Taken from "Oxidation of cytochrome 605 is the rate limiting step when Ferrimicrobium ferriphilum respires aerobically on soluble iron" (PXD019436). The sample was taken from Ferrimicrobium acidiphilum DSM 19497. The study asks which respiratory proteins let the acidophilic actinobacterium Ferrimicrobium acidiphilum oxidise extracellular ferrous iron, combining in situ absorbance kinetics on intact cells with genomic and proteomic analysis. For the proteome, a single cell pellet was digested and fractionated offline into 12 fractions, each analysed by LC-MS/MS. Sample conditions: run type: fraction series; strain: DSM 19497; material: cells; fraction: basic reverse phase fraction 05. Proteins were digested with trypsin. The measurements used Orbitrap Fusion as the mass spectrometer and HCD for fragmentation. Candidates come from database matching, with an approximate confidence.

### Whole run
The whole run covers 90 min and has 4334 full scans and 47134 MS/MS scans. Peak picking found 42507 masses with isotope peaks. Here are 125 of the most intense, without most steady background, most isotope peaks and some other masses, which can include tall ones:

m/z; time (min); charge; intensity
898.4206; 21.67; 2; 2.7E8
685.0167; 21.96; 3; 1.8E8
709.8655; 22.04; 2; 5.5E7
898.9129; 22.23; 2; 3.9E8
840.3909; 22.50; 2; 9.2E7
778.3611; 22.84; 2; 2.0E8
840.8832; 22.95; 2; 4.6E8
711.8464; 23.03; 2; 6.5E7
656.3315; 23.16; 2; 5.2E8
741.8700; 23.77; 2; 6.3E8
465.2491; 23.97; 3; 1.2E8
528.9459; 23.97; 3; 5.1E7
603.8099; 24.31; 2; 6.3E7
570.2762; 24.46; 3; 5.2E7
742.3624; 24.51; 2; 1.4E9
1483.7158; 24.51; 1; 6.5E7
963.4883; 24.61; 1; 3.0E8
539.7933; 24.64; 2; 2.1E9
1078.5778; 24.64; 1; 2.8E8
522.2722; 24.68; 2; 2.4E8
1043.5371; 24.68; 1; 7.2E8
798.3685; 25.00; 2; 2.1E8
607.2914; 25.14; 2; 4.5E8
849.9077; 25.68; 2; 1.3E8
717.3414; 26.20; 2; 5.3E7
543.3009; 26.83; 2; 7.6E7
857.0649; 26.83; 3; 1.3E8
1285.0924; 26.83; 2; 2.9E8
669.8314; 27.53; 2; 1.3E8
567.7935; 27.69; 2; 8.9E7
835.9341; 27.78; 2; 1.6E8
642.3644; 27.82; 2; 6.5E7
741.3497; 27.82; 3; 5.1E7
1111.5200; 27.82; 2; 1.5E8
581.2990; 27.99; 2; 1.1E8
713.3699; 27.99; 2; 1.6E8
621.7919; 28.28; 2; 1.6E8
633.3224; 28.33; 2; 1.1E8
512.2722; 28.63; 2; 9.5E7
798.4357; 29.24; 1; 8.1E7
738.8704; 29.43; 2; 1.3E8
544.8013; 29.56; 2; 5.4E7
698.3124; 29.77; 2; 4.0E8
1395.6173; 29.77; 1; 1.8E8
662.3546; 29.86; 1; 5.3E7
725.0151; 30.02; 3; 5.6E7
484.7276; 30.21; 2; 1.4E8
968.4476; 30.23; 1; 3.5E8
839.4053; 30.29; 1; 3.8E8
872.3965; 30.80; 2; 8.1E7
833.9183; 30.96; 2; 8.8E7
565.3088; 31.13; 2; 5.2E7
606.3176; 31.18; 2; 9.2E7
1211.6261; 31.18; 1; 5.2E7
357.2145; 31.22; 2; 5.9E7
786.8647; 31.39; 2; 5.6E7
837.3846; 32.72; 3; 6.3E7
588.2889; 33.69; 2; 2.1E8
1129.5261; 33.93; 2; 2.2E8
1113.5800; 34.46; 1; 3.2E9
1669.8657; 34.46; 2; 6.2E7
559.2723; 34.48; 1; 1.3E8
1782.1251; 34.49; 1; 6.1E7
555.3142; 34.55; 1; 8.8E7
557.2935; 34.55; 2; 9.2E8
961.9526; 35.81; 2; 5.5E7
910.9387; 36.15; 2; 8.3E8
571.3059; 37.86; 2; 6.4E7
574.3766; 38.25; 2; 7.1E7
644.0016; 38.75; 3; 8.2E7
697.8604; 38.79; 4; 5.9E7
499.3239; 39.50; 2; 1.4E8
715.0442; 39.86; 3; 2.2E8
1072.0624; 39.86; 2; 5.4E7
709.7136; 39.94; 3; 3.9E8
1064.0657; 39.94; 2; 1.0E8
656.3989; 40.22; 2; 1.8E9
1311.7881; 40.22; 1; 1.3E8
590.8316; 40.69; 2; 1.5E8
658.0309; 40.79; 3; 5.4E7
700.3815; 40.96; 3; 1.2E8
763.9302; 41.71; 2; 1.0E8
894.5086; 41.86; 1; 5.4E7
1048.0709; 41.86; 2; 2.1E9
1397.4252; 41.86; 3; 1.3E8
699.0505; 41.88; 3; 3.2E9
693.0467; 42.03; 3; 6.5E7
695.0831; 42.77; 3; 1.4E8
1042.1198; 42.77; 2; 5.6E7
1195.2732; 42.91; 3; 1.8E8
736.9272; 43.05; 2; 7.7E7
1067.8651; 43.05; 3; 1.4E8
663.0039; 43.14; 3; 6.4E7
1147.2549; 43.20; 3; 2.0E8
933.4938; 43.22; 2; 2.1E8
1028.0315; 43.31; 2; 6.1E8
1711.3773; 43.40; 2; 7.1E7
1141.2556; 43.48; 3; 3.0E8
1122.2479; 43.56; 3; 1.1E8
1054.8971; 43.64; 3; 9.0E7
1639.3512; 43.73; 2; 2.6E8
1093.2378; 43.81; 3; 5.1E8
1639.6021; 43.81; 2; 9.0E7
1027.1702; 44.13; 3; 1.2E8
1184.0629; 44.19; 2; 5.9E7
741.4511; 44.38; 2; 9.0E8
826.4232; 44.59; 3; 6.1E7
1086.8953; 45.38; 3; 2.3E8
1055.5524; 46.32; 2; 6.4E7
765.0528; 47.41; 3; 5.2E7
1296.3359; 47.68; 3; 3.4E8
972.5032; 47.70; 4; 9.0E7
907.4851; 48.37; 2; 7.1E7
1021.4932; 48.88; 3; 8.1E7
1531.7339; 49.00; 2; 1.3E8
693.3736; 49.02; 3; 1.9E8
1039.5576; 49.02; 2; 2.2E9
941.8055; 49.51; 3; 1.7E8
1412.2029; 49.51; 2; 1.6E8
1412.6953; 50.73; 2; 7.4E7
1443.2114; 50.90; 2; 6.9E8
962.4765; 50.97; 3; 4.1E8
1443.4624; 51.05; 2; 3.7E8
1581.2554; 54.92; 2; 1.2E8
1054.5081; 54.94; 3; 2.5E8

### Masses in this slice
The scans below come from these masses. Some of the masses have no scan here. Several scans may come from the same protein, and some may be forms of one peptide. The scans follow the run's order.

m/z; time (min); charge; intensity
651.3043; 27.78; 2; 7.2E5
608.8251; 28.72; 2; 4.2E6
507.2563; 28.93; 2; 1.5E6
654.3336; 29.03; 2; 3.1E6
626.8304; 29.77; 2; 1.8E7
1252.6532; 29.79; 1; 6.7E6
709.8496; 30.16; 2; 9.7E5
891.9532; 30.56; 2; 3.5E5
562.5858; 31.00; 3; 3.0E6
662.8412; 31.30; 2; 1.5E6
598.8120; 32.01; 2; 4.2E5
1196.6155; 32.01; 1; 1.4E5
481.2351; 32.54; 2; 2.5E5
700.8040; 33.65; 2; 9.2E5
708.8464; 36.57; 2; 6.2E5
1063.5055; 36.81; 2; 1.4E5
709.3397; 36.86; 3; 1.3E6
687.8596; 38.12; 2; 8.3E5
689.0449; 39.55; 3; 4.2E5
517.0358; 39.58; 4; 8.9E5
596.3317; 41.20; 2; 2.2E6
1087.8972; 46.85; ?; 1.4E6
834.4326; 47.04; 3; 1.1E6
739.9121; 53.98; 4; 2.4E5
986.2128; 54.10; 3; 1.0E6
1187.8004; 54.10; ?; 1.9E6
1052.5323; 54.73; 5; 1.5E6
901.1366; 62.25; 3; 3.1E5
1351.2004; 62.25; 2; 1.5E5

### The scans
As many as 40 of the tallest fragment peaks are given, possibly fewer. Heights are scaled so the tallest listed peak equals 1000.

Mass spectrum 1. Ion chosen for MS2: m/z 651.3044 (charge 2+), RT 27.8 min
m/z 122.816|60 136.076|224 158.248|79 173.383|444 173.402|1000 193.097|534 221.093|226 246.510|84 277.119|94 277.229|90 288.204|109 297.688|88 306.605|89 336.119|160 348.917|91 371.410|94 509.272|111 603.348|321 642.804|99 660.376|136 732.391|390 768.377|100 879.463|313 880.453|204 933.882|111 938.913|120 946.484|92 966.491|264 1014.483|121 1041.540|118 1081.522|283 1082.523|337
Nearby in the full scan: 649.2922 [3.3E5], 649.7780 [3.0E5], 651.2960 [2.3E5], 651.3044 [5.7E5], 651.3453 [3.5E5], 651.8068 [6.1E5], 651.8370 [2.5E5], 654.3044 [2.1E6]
Hits:
1. GYDSFQ(deam)AGTNLK (confidence 0.90)
Assignments: 136.08 = imm. Y | 193.10 = a2 | 221.09 = b2 | 277.12 = int FQ(deam) | 336.12 = b3 | 603.35 = y6 | 732.39 = y7 | 879.46 = y8 | 966.49 = y9 | 1081.52 = y10 | 1082.52 = y10 isotope

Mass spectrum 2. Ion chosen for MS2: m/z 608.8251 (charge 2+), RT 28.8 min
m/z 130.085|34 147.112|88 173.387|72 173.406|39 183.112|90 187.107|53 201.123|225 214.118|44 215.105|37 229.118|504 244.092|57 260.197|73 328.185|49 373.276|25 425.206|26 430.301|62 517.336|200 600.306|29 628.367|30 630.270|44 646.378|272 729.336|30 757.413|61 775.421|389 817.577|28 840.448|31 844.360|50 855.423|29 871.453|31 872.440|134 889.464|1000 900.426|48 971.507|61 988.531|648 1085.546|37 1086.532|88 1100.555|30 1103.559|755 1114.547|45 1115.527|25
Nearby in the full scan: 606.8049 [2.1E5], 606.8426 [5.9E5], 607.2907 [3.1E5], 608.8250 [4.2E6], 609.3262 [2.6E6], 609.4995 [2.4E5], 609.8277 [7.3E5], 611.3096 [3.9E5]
Hits:
1. IDVNEESGLIK (confidence 0.99)
Assignments: 130.09 = y1-NH3 | 147.11 = y1 | 201.12 = a2 | 214.12 = int VN | 229.12 = b2 | 244.09 = int NE | 260.20 = y2 | 328.19 = b3 | 373.28 = y3 | 425.21 = b4-NH3 | 430.30 = y4 | 517.34 = y5 | 600.31 = precursor-NH3++ | 628.37 = y6-H2O | 646.38 = y6 | 757.41 = y7-H2O | 775.42 = y7 | 844.36 = b8 | 871.45 = y8-H2O | 872.44 = y8-NH3 | 889.46 = y8 | 971.51 = y9-NH3 | 988.53 = y9 | 1085.55 = y10-H2O | 1086.53 = y10-NH3 | 1103.56 = y10

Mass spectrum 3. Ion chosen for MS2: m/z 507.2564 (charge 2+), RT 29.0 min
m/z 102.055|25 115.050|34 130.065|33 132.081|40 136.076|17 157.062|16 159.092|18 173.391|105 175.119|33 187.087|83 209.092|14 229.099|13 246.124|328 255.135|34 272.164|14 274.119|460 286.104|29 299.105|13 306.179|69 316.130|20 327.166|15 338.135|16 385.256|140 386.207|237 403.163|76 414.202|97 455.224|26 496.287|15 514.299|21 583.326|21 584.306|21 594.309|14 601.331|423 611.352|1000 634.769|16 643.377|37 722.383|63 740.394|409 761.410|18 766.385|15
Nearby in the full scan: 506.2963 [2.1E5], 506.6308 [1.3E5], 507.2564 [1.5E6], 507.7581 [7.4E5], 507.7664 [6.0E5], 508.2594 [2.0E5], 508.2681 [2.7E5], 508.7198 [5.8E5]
Hits:
1. SWEPEPLR (confidence 0.99)
Assignments: 102.06 = imm. E | 159.09 = imm. W | 175.12 = y1 | 246.12 = a2 | 274.12 = b2 | 306.18 = y5++ | 316.13 = int WE | 385.26 = y3 | 403.16 = b3 | 455.22 = y7-NH3++ | 496.29 = y4-H2O | 514.30 = y4 | 611.35 = y5 | 722.38 = y6-H2O | 740.39 = y6

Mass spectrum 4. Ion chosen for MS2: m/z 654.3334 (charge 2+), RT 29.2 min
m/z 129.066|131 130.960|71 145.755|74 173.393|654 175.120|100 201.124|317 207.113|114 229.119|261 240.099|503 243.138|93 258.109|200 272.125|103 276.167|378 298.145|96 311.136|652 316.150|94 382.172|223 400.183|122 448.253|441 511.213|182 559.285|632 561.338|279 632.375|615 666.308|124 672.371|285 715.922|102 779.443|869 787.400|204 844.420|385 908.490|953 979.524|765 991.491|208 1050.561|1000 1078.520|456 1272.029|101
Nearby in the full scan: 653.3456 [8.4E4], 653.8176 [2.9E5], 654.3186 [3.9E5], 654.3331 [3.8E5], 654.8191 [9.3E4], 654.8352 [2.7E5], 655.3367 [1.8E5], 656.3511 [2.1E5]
Hits:
1. EQAAQ(deam)FAITATR (confidence 0.99)
Assignments: 175.12 = y1 | 240.10 = b2-H2O | 258.11 = b2 | 272.13 = int AAQ(deam) | 276.17 = y2 | 311.14 = b3-H2O | 382.17 = b4-H2O | 400.18 = b4 | 448.25 = y4 | 511.21 = b5-H2O | 561.34 = y5 | 632.38 = y6 | 779.44 = y7 | 908.49 = y8 | 979.52 = y9 | 1050.56 = y10

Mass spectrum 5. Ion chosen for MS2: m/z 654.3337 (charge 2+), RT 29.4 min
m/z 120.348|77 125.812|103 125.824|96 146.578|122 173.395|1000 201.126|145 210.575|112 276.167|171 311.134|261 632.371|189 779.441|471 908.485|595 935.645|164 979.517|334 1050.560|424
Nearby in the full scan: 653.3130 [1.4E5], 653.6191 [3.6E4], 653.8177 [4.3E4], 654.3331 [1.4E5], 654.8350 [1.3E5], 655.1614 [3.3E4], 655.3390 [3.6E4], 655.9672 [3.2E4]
Same precursor as scan 4 and at about the same time. The peaks in common include that scan's y2, y6, y7, y8, y9 and y10.
Hits:
1. EQAAQ(deam)FAITATR (confidence 0.99)
Assignments: 276.17 = y2 | 311.13 = b3-H2O | 632.37 = y6 | 779.44 = y7 | 908.49 = y8 | 979.52 = y9 | 1050.56 = y10

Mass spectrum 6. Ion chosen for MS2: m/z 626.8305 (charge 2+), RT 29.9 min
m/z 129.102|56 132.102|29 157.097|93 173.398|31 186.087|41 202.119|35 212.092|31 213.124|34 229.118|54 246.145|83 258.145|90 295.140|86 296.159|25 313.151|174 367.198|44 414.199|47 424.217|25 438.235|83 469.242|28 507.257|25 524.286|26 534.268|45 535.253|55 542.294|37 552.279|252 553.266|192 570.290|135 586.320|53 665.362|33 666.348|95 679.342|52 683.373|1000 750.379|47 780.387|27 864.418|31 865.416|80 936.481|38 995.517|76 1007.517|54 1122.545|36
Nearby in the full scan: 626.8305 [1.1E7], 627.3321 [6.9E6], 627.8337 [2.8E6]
Hits:
1. GVTPSQPPTAANL (confidence 0.99)
Assignments: 129.10 = a2 | 132.10 = y1 | 157.10 = b2 | 186.09 = int AN | 229.12 = y2-NH3 | 246.15 = y2 | 258.15 = b3 | 295.14 = int PSQ-H2O | 296.16 = int PPT | 313.15 = int PSQ | 367.20 = int PPTA | 414.20 = int TPSQ | 424.22 = b5-H2O | 438.24 = int PPTAA | 507.26 = int PSQPP | 542.29 = a6 | 552.28 = b6-H2O | 553.27 = b6-NH3 | 570.29 = b6 | 586.32 = y6 | 665.36 = y7-H2O | 666.35 = y7-NH3 | 683.37 = y7 | 936.48 = b10 | 995.52 = y10 | 1007.52 = b11

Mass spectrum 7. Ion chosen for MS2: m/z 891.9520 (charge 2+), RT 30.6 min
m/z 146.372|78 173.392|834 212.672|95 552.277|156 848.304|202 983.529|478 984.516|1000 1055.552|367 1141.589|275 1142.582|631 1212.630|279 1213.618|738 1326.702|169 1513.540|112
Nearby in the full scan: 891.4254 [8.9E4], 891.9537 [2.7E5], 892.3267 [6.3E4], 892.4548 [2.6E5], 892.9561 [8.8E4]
Hits:
1. EAAANLASAPIQQ(deam)VENR (confidence 0.35)
2. EAAANLASAPIQ(deam)QVENR (confidence 0.35)
3. EAAANLASAPIQQVEN(deam)R (confidence 0.20)
Assignments for the first candidate: 552.28 = b6-H2O | 984.52 = y8 | 1055.55 = y9 | 1142.58 = y10 | 1213.62 = y11 | 1326.70 = y12

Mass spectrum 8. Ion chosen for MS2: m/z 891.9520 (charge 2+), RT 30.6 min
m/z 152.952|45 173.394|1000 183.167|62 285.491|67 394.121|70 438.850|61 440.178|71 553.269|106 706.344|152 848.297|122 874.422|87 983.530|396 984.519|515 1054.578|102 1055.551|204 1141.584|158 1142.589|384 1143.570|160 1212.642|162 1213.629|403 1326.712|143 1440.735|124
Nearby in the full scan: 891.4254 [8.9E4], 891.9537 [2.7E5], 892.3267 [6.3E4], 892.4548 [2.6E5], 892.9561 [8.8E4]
Hits:
1. EAAANLASAPIQQ(deam)VENR (confidence 0.35)
2. EAAANLASAPIQ(deam)QVENR (confidence 0.35)
3. EAAANLASAPIQQVEN(deam)R (confidence 0.15)
Assignments for the first candidate: 440.18 = b5-NH3 | 553.27 = b6-NH3 | 984.52 = y8 | 1055.55 = y9 | 1142.59 = y10 | 1213.63 = y11 | 1326.71 = y12

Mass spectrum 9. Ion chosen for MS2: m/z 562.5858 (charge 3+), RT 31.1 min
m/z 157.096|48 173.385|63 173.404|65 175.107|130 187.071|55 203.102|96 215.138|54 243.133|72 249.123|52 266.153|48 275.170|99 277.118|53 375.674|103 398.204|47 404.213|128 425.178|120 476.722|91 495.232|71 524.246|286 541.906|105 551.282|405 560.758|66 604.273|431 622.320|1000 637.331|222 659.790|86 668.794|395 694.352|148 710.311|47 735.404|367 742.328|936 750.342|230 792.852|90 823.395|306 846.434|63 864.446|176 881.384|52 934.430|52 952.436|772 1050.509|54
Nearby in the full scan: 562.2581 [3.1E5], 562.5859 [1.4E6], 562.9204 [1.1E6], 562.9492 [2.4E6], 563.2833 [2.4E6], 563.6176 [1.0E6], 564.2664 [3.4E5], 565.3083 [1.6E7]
Hits:
1. TTFESMLDDDARER (confidence 0.99)
Assignments: 175.11 = a2 | 203.10 = b2 | 266.15 = y4++ | 495.23 = y8++ | 560.76 = y9++ | 604.27 = y10++ | 659.79 = y11-H2O++ | 668.79 = y11++ | 742.33 = y12++ | 792.85 = y13++

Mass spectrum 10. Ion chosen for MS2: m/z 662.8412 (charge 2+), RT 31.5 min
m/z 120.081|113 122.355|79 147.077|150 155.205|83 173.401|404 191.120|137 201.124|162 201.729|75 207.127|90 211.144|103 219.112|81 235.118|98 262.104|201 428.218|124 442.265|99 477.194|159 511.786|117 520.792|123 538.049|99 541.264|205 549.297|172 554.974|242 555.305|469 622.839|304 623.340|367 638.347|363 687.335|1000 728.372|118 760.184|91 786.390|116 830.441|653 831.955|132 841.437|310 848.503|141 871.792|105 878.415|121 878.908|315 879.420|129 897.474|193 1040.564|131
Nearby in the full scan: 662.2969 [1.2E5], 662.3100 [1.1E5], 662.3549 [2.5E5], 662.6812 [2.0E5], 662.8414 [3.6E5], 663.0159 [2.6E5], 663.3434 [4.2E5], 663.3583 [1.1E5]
Hits:
1. VAAGEPLPLSQDQ (confidence 0.80)
Assignments: 147.08 = y1 | 262.10 = y2 | 428.22 = b5 | 477.19 = y4 | 541.26 = int PLSQD | 638.35 = b7 | 687.34 = y6 | 848.50 = b9 | 897.47 = y8

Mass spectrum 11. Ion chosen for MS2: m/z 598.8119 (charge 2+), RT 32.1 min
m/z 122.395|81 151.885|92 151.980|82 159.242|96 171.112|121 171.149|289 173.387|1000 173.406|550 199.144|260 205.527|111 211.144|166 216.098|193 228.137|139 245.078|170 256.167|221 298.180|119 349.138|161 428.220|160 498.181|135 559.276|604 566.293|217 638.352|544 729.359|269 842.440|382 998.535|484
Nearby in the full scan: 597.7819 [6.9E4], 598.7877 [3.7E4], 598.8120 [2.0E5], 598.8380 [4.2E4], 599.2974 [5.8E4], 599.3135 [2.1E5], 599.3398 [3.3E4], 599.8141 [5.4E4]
Hits:
1. VAAGEPLPLSQD (confidence 0.85)
Assignments: 171.11 = b2 | 245.08 = y2-NH3 | 298.18 = int PLS | 349.14 = y3 | 428.22 = b5 | 559.28 = y5 | 638.35 = b7

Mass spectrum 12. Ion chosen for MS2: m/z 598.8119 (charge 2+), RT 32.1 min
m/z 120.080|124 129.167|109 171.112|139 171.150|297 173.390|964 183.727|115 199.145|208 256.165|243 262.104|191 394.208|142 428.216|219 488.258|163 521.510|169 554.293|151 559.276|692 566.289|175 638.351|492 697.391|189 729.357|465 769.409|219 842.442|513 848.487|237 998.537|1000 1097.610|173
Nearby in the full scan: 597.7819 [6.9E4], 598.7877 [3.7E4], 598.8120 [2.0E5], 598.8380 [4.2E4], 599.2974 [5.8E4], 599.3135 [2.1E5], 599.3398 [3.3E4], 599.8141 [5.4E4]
Same precursor as scan 11 and at about the same time. Recurring here: that scan's b2, b5, b7 and y5.
Hits:
1. VAAGEPLPLSQD (confidence 0.90)
Assignments: 171.11 = b2 | 262.10 = y2 | 428.22 = b5 | 559.28 = y5 | 638.35 = b7 | 769.41 = y7 | 848.49 = b9

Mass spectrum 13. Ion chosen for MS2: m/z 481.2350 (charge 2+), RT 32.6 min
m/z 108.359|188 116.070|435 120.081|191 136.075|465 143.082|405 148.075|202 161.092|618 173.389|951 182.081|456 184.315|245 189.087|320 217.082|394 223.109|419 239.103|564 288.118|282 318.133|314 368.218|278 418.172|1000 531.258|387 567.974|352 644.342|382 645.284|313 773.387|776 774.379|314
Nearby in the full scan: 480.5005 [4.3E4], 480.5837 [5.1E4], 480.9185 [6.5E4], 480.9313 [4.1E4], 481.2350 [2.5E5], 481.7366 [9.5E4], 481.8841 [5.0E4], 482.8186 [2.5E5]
Hits:
1. STELLHDF (confidence 0.98)
Assignments: 120.08 = imm. F | 148.08 = y1-H2O | 161.09 = a2 | 189.09 = b2 | 318.13 = b3 | 418.17 = y3 | 531.26 = y4 | 644.34 = y5 | 773.39 = y6

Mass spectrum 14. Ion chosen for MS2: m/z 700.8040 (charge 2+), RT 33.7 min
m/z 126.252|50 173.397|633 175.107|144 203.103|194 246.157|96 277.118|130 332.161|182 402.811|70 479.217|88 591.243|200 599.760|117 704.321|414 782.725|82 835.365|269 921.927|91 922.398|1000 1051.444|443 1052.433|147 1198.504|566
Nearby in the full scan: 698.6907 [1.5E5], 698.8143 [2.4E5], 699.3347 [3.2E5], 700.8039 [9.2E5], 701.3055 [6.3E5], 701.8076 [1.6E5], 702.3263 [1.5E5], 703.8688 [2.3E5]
Hits:
1. TTFESMLDDDAR (confidence 0.99)
Assignments: 175.11 = a2 | 203.10 = b2 | 246.16 = y2 | 277.12 = int FE | 332.16 = b3-H2O | 479.22 = b4 | 591.24 = y5 | 599.76 = y10++ | 704.32 = y6 | 835.37 = y7 | 922.40 = y8 | 1051.44 = y9 | 1198.50 = y10

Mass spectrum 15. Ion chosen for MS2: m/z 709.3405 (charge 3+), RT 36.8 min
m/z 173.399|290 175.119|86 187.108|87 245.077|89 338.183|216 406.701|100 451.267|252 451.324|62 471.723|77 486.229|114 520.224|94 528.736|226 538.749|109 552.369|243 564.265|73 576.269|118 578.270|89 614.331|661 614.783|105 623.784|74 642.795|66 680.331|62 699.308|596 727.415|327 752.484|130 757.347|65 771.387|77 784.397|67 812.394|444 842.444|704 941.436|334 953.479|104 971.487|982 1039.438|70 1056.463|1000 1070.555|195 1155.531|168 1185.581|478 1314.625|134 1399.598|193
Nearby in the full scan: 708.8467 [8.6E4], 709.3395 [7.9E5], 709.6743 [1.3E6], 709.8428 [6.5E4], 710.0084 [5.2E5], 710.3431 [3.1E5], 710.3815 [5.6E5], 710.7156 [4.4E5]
Hits:
1. RPDESNLEDVEDLYLYR (confidence 0.99)
Assignments: 175.12 = y1 | 245.08 = int DE | 338.18 = y2 | 406.70 = b7++ | 451.27 = y3 | 520.22 = b9-NH3++ | 528.74 = b9++ | 578.27 = b10++ | 614.33 = y4 | 642.80 = b11++ | 699.31 = b6 | 727.42 = y5 | 771.39 = y12++ | 784.40 = a7 | 812.39 = b7 | 842.44 = y6 | 941.44 = b8 | 953.48 = y7-H2O | 971.49 = y7 | 1039.44 = b9-NH3 | 1056.46 = b9 | 1070.56 = y8 | 1155.53 = b10 | 1185.58 = y9 | 1314.63 = y10 | 1399.60 = b12

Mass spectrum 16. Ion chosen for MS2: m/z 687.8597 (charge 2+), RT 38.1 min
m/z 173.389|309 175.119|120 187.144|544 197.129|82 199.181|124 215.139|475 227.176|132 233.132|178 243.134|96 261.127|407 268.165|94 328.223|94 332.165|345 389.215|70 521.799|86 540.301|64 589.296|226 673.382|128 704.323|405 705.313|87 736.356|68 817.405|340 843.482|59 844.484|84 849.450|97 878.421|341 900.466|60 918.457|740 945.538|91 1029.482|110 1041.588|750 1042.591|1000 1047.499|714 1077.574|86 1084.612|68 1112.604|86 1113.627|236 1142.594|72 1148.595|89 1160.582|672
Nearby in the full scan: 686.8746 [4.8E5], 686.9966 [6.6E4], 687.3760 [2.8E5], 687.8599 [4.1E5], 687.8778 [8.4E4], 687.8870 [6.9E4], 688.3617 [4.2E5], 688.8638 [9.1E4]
Hits:
1. TLLETIDAEVDR (confidence 0.99)
Assignments: 175.12 = y1 | 187.14 = a2 | 197.13 = b2-H2O | 199.18 = int LL-CO | 215.14 = b2 | 227.18 = int LL | 243.13 = int LE | 328.22 = b3 | 389.22 = y3 | 540.30 = b5-H2O | 589.30 = y5 | 704.32 = y6 | 817.41 = y7 | 918.46 = y8 | 1029.48 = y9-H2O | 1047.50 = y9 | 1160.58 = y10
Apparently also in the isolation window: M(ox)LAPTGIGALWAR/2 at m/z 686.87, with 261.13 = b2 | 332.17 = b3 | 673.38 = y6 | 843.48 = y8 | 1041.59 = y10

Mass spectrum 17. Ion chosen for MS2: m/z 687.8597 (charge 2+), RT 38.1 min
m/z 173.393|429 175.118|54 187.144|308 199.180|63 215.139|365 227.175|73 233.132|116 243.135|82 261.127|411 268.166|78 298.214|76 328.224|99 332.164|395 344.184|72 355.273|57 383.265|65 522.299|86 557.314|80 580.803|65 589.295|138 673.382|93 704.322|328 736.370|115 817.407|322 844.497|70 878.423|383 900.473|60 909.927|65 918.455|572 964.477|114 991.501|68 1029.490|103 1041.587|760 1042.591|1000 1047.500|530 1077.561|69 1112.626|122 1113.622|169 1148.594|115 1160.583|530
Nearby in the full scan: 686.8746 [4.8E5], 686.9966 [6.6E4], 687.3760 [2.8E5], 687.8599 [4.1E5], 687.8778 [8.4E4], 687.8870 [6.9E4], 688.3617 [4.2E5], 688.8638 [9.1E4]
Same precursor as scan 16 and at about the same time. Recurring here: scan 16's b3, y1, y5, y6, y7, y8, y9 and y10.
Hits:
1. TLLETIDAEVDR (confidence 0.99)
Assignments: 175.12 = y1 | 187.14 = a2 | 215.14 = b2 | 328.22 = b3 | 344.18 = int LET | 589.30 = y5 | 704.32 = y6 | 817.41 = y7 | 918.46 = y8 | 1029.49 = y9-H2O | 1047.50 = y9 | 1160.58 = y10
Apparently also in the isolation window: LIALDLGSM(ox)VAGAK/2 at m/z 687.89, with 227.18 = b2 | 298.21 = b3 | 736.37 = y8 | 964.48 = y10 | 1077.56 = y11 | 1148.59 = y12

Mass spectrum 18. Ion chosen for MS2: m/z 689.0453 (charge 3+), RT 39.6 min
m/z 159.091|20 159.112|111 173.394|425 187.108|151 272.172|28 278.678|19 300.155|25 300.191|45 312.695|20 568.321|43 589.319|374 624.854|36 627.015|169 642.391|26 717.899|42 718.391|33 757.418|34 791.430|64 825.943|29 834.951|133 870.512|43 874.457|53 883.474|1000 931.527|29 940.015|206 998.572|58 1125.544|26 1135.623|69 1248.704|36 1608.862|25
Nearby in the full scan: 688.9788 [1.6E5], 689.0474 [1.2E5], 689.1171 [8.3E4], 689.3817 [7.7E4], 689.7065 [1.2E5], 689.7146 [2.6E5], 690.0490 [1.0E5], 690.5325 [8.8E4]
Hits:
1. SVLPSFWLHQIDEIKPR (confidence 0.99)
Assignments: 159.09 = imm. W | 159.11 = a2 | 187.11 = b2 | 272.17 = y2 | 300.19 = b3 | 312.70 = y5-H2O++ | 568.32 = y9++ | 589.32 = b10-H2O++ | 624.85 = y10++ | 627.02 = y15+++ | 642.39 = y5 | 717.90 = y11++ | 757.42 = y6 | 791.43 = y12++ | 825.94 = y13-H2O++ | 834.95 = y13++ | 870.51 = y7 | 874.46 = y14-H2O++ | 883.47 = y14++ | 940.02 = y15++ | 998.57 = y8 | 1135.62 = y9 | 1248.70 = y10

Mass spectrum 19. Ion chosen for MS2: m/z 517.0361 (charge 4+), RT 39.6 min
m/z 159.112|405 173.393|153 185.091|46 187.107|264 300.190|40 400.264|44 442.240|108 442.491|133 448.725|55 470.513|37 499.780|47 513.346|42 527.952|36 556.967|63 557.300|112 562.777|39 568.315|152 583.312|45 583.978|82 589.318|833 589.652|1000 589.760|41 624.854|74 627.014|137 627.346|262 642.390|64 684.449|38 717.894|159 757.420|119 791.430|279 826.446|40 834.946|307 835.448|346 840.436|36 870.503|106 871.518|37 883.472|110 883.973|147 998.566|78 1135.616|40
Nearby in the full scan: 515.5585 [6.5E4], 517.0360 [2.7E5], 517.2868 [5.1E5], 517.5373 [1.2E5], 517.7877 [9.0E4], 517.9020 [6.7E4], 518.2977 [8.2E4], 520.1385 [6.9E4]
Same neutral mass as scan 18, in a different charge state and at about the same time. Recurring here: that scan's y9, y9++, y10++, y11++, y12++, y13++, y14++ and y15+++.
Hits:
1. SVLPSFWLHQIDEIKPR (confidence 0.99)
Assignments: 159.11 = a2 | 185.09 = int PS | 187.11 = b2 | 300.19 = b3 | 400.26 = y3 | 442.24 = y14++++ | 442.49 = y14++++ isotope | 470.51 = y15++++ | 499.78 = y8++ | 513.35 = y4 | 527.95 = y12+++ | 556.97 = y13+++ | 557.30 = y13+++ isotope | 568.32 = y9++ | 589.32 = y14+++ | 589.65 = y14+++ isotope | 624.85 = y10++ | 627.01 = y15+++ | 627.35 = y15+++ isotope | 642.39 = y5 | 717.89 = y11++ | 757.42 = y6 | 791.43 = y12++ | 826.45 = y13-NH3++ | 834.95 = y13++ | 835.45 = y13++ isotope | 870.50 = y7 | 883.47 = y14++ | 883.97 = y14++ isotope | 998.57 = y8 | 1135.62 = y9

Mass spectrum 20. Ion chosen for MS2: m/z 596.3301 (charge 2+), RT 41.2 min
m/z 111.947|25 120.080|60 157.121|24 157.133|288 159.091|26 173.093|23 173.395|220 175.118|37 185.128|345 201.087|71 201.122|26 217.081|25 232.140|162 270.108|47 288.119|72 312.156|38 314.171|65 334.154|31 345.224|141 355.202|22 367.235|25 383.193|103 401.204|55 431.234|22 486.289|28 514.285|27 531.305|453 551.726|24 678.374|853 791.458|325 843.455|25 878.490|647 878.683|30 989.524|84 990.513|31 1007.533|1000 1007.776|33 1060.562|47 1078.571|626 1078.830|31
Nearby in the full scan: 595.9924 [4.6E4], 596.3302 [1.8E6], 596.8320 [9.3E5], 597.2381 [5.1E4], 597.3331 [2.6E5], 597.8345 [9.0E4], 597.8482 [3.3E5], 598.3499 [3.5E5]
Hits:
1. IAESLFWLGR (confidence 0.99)
Assignments: 120.08 = imm. F | 157.13 = a2 | 159.09 = imm. W | 173.09 = int AE-CO | 175.12 = y1 | 185.13 = b2 | 201.09 = int AE | 201.12 = int SL | 217.08 = int ES | 232.14 = y2 | 270.11 = int AES-H2O | 288.12 = int AES | 314.17 = b3 | 334.15 = int FW | 345.22 = y3 | 383.19 = b4-H2O | 401.20 = b4 | 431.23 = y7-NH3++ | 486.29 = a5 | 514.29 = b5 | 531.31 = y4 | 678.37 = y5 | 791.46 = y6 | 878.49 = y7 | 989.52 = y8-H2O | 990.51 = y8-NH3 | 1007.53 = y8 | 1060.56 = y9-H2O | 1078.57 = y9

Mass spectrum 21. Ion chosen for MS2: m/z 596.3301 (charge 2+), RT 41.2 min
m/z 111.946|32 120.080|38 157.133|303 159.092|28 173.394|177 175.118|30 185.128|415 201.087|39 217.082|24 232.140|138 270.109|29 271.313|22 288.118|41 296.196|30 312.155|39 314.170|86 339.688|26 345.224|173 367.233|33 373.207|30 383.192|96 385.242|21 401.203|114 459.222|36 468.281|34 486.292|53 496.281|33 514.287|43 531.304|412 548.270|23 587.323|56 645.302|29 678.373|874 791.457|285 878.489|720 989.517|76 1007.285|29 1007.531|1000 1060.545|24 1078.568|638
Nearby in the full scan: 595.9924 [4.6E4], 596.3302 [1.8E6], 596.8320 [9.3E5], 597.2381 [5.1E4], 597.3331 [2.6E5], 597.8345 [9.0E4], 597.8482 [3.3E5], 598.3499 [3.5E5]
The same precursor as scan 20 and at about the same time. The peaks in common include scan 20's y2, y3, y4, y5, y6, y7, y8 and y9.
Hits:
1. IAESLFWLGR (confidence 0.99)
Assignments: 120.08 = imm. F | 157.13 = a2 | 159.09 = imm. W | 175.12 = y1 | 185.13 = b2 | 201.09 = int AE | 217.08 = int ES | 232.14 = y2 | 270.11 = int AES-H2O | 288.12 = int AES | 314.17 = b3 | 339.69 = y5++ | 345.22 = y3 | 373.21 = a4 | 383.19 = b4-H2O | 401.20 = b4 | 486.29 = a5 | 496.28 = b5-H2O | 514.29 = b5 | 531.30 = y4 | 587.32 = precursor-H2O++ | 678.37 = y5 | 791.46 = y6 | 878.49 = y7 | 989.52 = y8-H2O | 1007.53 = y8 | 1078.57 = y9

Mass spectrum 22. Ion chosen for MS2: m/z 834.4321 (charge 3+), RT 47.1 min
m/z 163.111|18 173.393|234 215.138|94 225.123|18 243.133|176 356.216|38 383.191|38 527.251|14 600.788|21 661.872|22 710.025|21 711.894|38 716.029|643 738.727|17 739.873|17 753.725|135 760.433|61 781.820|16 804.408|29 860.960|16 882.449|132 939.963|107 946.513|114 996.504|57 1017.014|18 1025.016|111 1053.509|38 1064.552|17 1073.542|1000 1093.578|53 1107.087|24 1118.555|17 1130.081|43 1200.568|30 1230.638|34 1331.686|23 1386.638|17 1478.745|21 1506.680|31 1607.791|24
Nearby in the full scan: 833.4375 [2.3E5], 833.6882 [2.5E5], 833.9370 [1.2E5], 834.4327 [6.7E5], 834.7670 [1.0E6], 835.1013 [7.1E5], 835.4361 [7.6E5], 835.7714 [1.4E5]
Hits:
1. ELLPGLDGVEFTHFWGGTLGVTR (confidence 0.99)
Assignments: 215.14 = a2 | 225.12 = b2-H2O | 243.13 = b2 | 356.22 = b3 | 383.19 = int PGLD | 716.03 = y20+++ | 739.87 = y13++ | 753.73 = y21+++ | 760.43 = y8 | 804.41 = y14++ | 882.45 = y16++ | 939.96 = y17++ | 946.51 = y9 | 996.50 = y18++ | 1025.02 = y19++ | 1073.54 = y20++ | 1093.58 = y10 | 1130.08 = y21++ | 1230.64 = y11 | 1331.69 = y12 | 1478.75 = y13 | 1607.79 = y14

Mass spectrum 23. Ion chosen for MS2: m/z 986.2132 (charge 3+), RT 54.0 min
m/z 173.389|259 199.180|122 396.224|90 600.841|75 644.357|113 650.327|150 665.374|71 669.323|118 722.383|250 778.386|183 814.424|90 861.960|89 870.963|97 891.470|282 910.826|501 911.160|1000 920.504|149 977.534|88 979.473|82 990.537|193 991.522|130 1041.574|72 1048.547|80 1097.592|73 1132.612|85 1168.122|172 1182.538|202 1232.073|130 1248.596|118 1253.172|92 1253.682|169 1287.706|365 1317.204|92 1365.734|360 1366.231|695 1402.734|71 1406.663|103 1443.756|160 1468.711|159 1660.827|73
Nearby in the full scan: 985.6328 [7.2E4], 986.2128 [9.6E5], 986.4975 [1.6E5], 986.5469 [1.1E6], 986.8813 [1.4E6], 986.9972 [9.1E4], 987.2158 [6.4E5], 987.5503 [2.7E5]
Hits:
1. ILPGAGIAAVIAHLEQDPSLVIQGAEAFR (confidence 0.90)
Assignments: 199.18 = a2 | 396.22 = int PGAGI | 644.36 = y12++ | 650.33 = y6 | 778.39 = y7 | 891.47 = y8 | 910.83 = y27+++ | 911.16 = y27+++ isotope | 990.54 = y9 | 1132.61 = y21++ | 1168.12 = y22++ | 1253.17 = y24++ | 1253.68 = y24++ isotope | 1287.71 = y12 | 1317.20 = y26++ | 1365.73 = y27++ | 1366.23 = y27++ isotope | 1402.73 = y13

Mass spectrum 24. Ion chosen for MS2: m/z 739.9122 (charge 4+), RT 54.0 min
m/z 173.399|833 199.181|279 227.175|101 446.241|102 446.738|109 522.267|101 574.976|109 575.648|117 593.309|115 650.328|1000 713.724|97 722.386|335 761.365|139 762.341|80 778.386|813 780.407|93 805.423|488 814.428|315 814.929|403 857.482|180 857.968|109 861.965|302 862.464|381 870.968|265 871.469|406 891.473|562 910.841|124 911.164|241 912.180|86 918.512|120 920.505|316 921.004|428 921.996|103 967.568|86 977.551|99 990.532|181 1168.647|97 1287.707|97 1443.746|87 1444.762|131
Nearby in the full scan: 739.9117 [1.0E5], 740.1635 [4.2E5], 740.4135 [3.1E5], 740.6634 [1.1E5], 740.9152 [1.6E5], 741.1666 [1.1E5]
Same neutral mass as scan 23, at another charge and at about the same time. Recurring here: scan 23's y6, y7, y8, y9, y12 and y27+++.
Hits:
1. ILPGAGIAAVIAHLEQDPSLVIQGAEAFR (confidence 0.90)
Assignments: 199.18 = a2 | 227.18 = b2 | 446.24 = y8++ | 522.27 = y4 | 593.31 = y5 | 650.33 = y6 | 761.37 = y7-NH3 | 778.39 = y7 | 891.47 = y8 | 910.84 = y27+++ | 918.51 = b19-H2O++ | 990.53 = y9 | 1287.71 = y12

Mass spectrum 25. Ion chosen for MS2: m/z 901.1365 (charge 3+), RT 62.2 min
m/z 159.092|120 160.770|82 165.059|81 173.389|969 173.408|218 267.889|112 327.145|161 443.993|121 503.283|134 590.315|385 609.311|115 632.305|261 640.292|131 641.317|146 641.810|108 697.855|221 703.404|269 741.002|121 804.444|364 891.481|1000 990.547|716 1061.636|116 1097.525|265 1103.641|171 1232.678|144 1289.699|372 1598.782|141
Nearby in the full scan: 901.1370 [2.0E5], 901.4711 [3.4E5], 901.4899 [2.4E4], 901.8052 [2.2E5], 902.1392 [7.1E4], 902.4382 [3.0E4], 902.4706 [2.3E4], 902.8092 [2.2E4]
Hits:
1. ASWPDEQVALTTIGELVSTISDLGAK (confidence 0.90)
Assignments: 159.09 = imm. W | 327.15 = b3-H2O | 503.28 = y5 | 590.32 = y6 | 640.29 = int PDEQVA | 703.40 = y7 | 804.44 = y8 | 891.48 = y9 | 990.55 = y10 | 1097.53 = b10 | 1103.64 = y11 | 1232.68 = y12 | 1289.70 = y13 | 1598.78 = b15

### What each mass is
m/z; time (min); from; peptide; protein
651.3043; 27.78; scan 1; GYDSFQ(deam)AGTNLK; sigR
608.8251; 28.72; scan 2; IDVNEESGLIK; puuB1
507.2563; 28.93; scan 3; SWEPEPLR; puuB1
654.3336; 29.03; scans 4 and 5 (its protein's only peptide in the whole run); EQAAQ(deam)FAITATR; Uncharacterized protein (A0A0D8FSH9) (rests on one peptide)
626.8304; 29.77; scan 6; GVTPSQPPTAANL; Uncharacterized protein (A0A0D8FYY8)
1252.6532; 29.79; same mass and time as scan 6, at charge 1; GVTPSQPPTAANL; Uncharacterized protein (A0A0D8FYY8)
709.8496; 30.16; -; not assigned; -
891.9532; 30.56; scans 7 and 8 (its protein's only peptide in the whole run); EAAANLASAPIQQ(deam)VENR (site uncertain); drrA1 (rests on one peptide)
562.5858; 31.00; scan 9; TTFESMLDDDARER; bluB
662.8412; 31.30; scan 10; VAAGEPLPLSQDQ (uncertain); accA1, if the peptide is right
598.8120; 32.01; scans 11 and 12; VAAGEPLPLSQD; accA1
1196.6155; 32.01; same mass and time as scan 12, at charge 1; VAAGEPLPLSQD; accA1
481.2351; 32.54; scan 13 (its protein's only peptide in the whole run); STELLHDF; drrA1 (rests on one peptide)
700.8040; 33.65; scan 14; TTFESMLDDDAR; bluB
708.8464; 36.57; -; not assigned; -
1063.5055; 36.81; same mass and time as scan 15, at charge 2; RPDESNLEDVEDLYLYR; sigR
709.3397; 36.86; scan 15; RPDESNLEDVEDLYLYR; sigR
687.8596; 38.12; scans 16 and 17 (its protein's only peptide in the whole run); TLLETIDAEVDR; kdpD1 (rests on one peptide)
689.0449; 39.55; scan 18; SVLPSFWLHQIDEIKPR; puuB1
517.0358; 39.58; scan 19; SVLPSFWLHQIDEIKPR; puuB1
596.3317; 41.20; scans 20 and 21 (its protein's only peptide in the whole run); IAESLFWLGR; DUF403 domain-containing protein (A0A0D8FY23) (rests on one peptide)
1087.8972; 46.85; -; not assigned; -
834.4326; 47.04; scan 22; ELLPGLDGVEFTHFWGGTLGVTR; puuB1
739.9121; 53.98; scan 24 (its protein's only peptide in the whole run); ILPGAGIAAVIAHLEQDPSLVIQGAEAFR; DUF885 domain-containing protein (A0A0D8FX93) (rests on one peptide)
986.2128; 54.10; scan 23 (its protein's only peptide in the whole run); ILPGAGIAAVIAHLEQDPSLVIQGAEAFR; DUF885 domain-containing protein (A0A0D8FX93) (rests on one peptide)
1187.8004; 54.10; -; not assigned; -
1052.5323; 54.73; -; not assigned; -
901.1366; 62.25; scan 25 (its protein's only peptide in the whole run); ASWPDEQVALTTIGELVSTISDLGAK; cobM (rests on one peptide)
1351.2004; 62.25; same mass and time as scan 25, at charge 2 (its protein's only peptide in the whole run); ASWPDEQVALTTIGELVSTISDLGAK; cobM (rests on one peptide)

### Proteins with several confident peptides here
- Scans 1 and 15: 2 peptides of RNA polymerase sigma factor (sigR, A0A0D8FUK9). These scans cover residues 46-57 and 78-94 of its 195 residues.
- Scans 2, 3, 18, 19 and 22: 4 peptides of Gamma-glutamylputrescine oxidoreductase (puuB1, A0A0D8FYB6). These scans cover residues 2-18, 323-345, 351-361 and 403-410 of its 449 residues.
- Scans 7, 8 and 13: 2 peptides of Daunorubicin/doxorubicin resistance ATP-binding protein DrrA (drrA1, A0A0D8FWB1). These scans cover residues 117-124 and 247-263 of its 318 residues.
- Scans 9 and 14: 2 peptides of 5,6-dimethylbenzimidazole synthase (bluB, A0A0D8FWG3). These scans cover residues 72-85 of its 228 residues.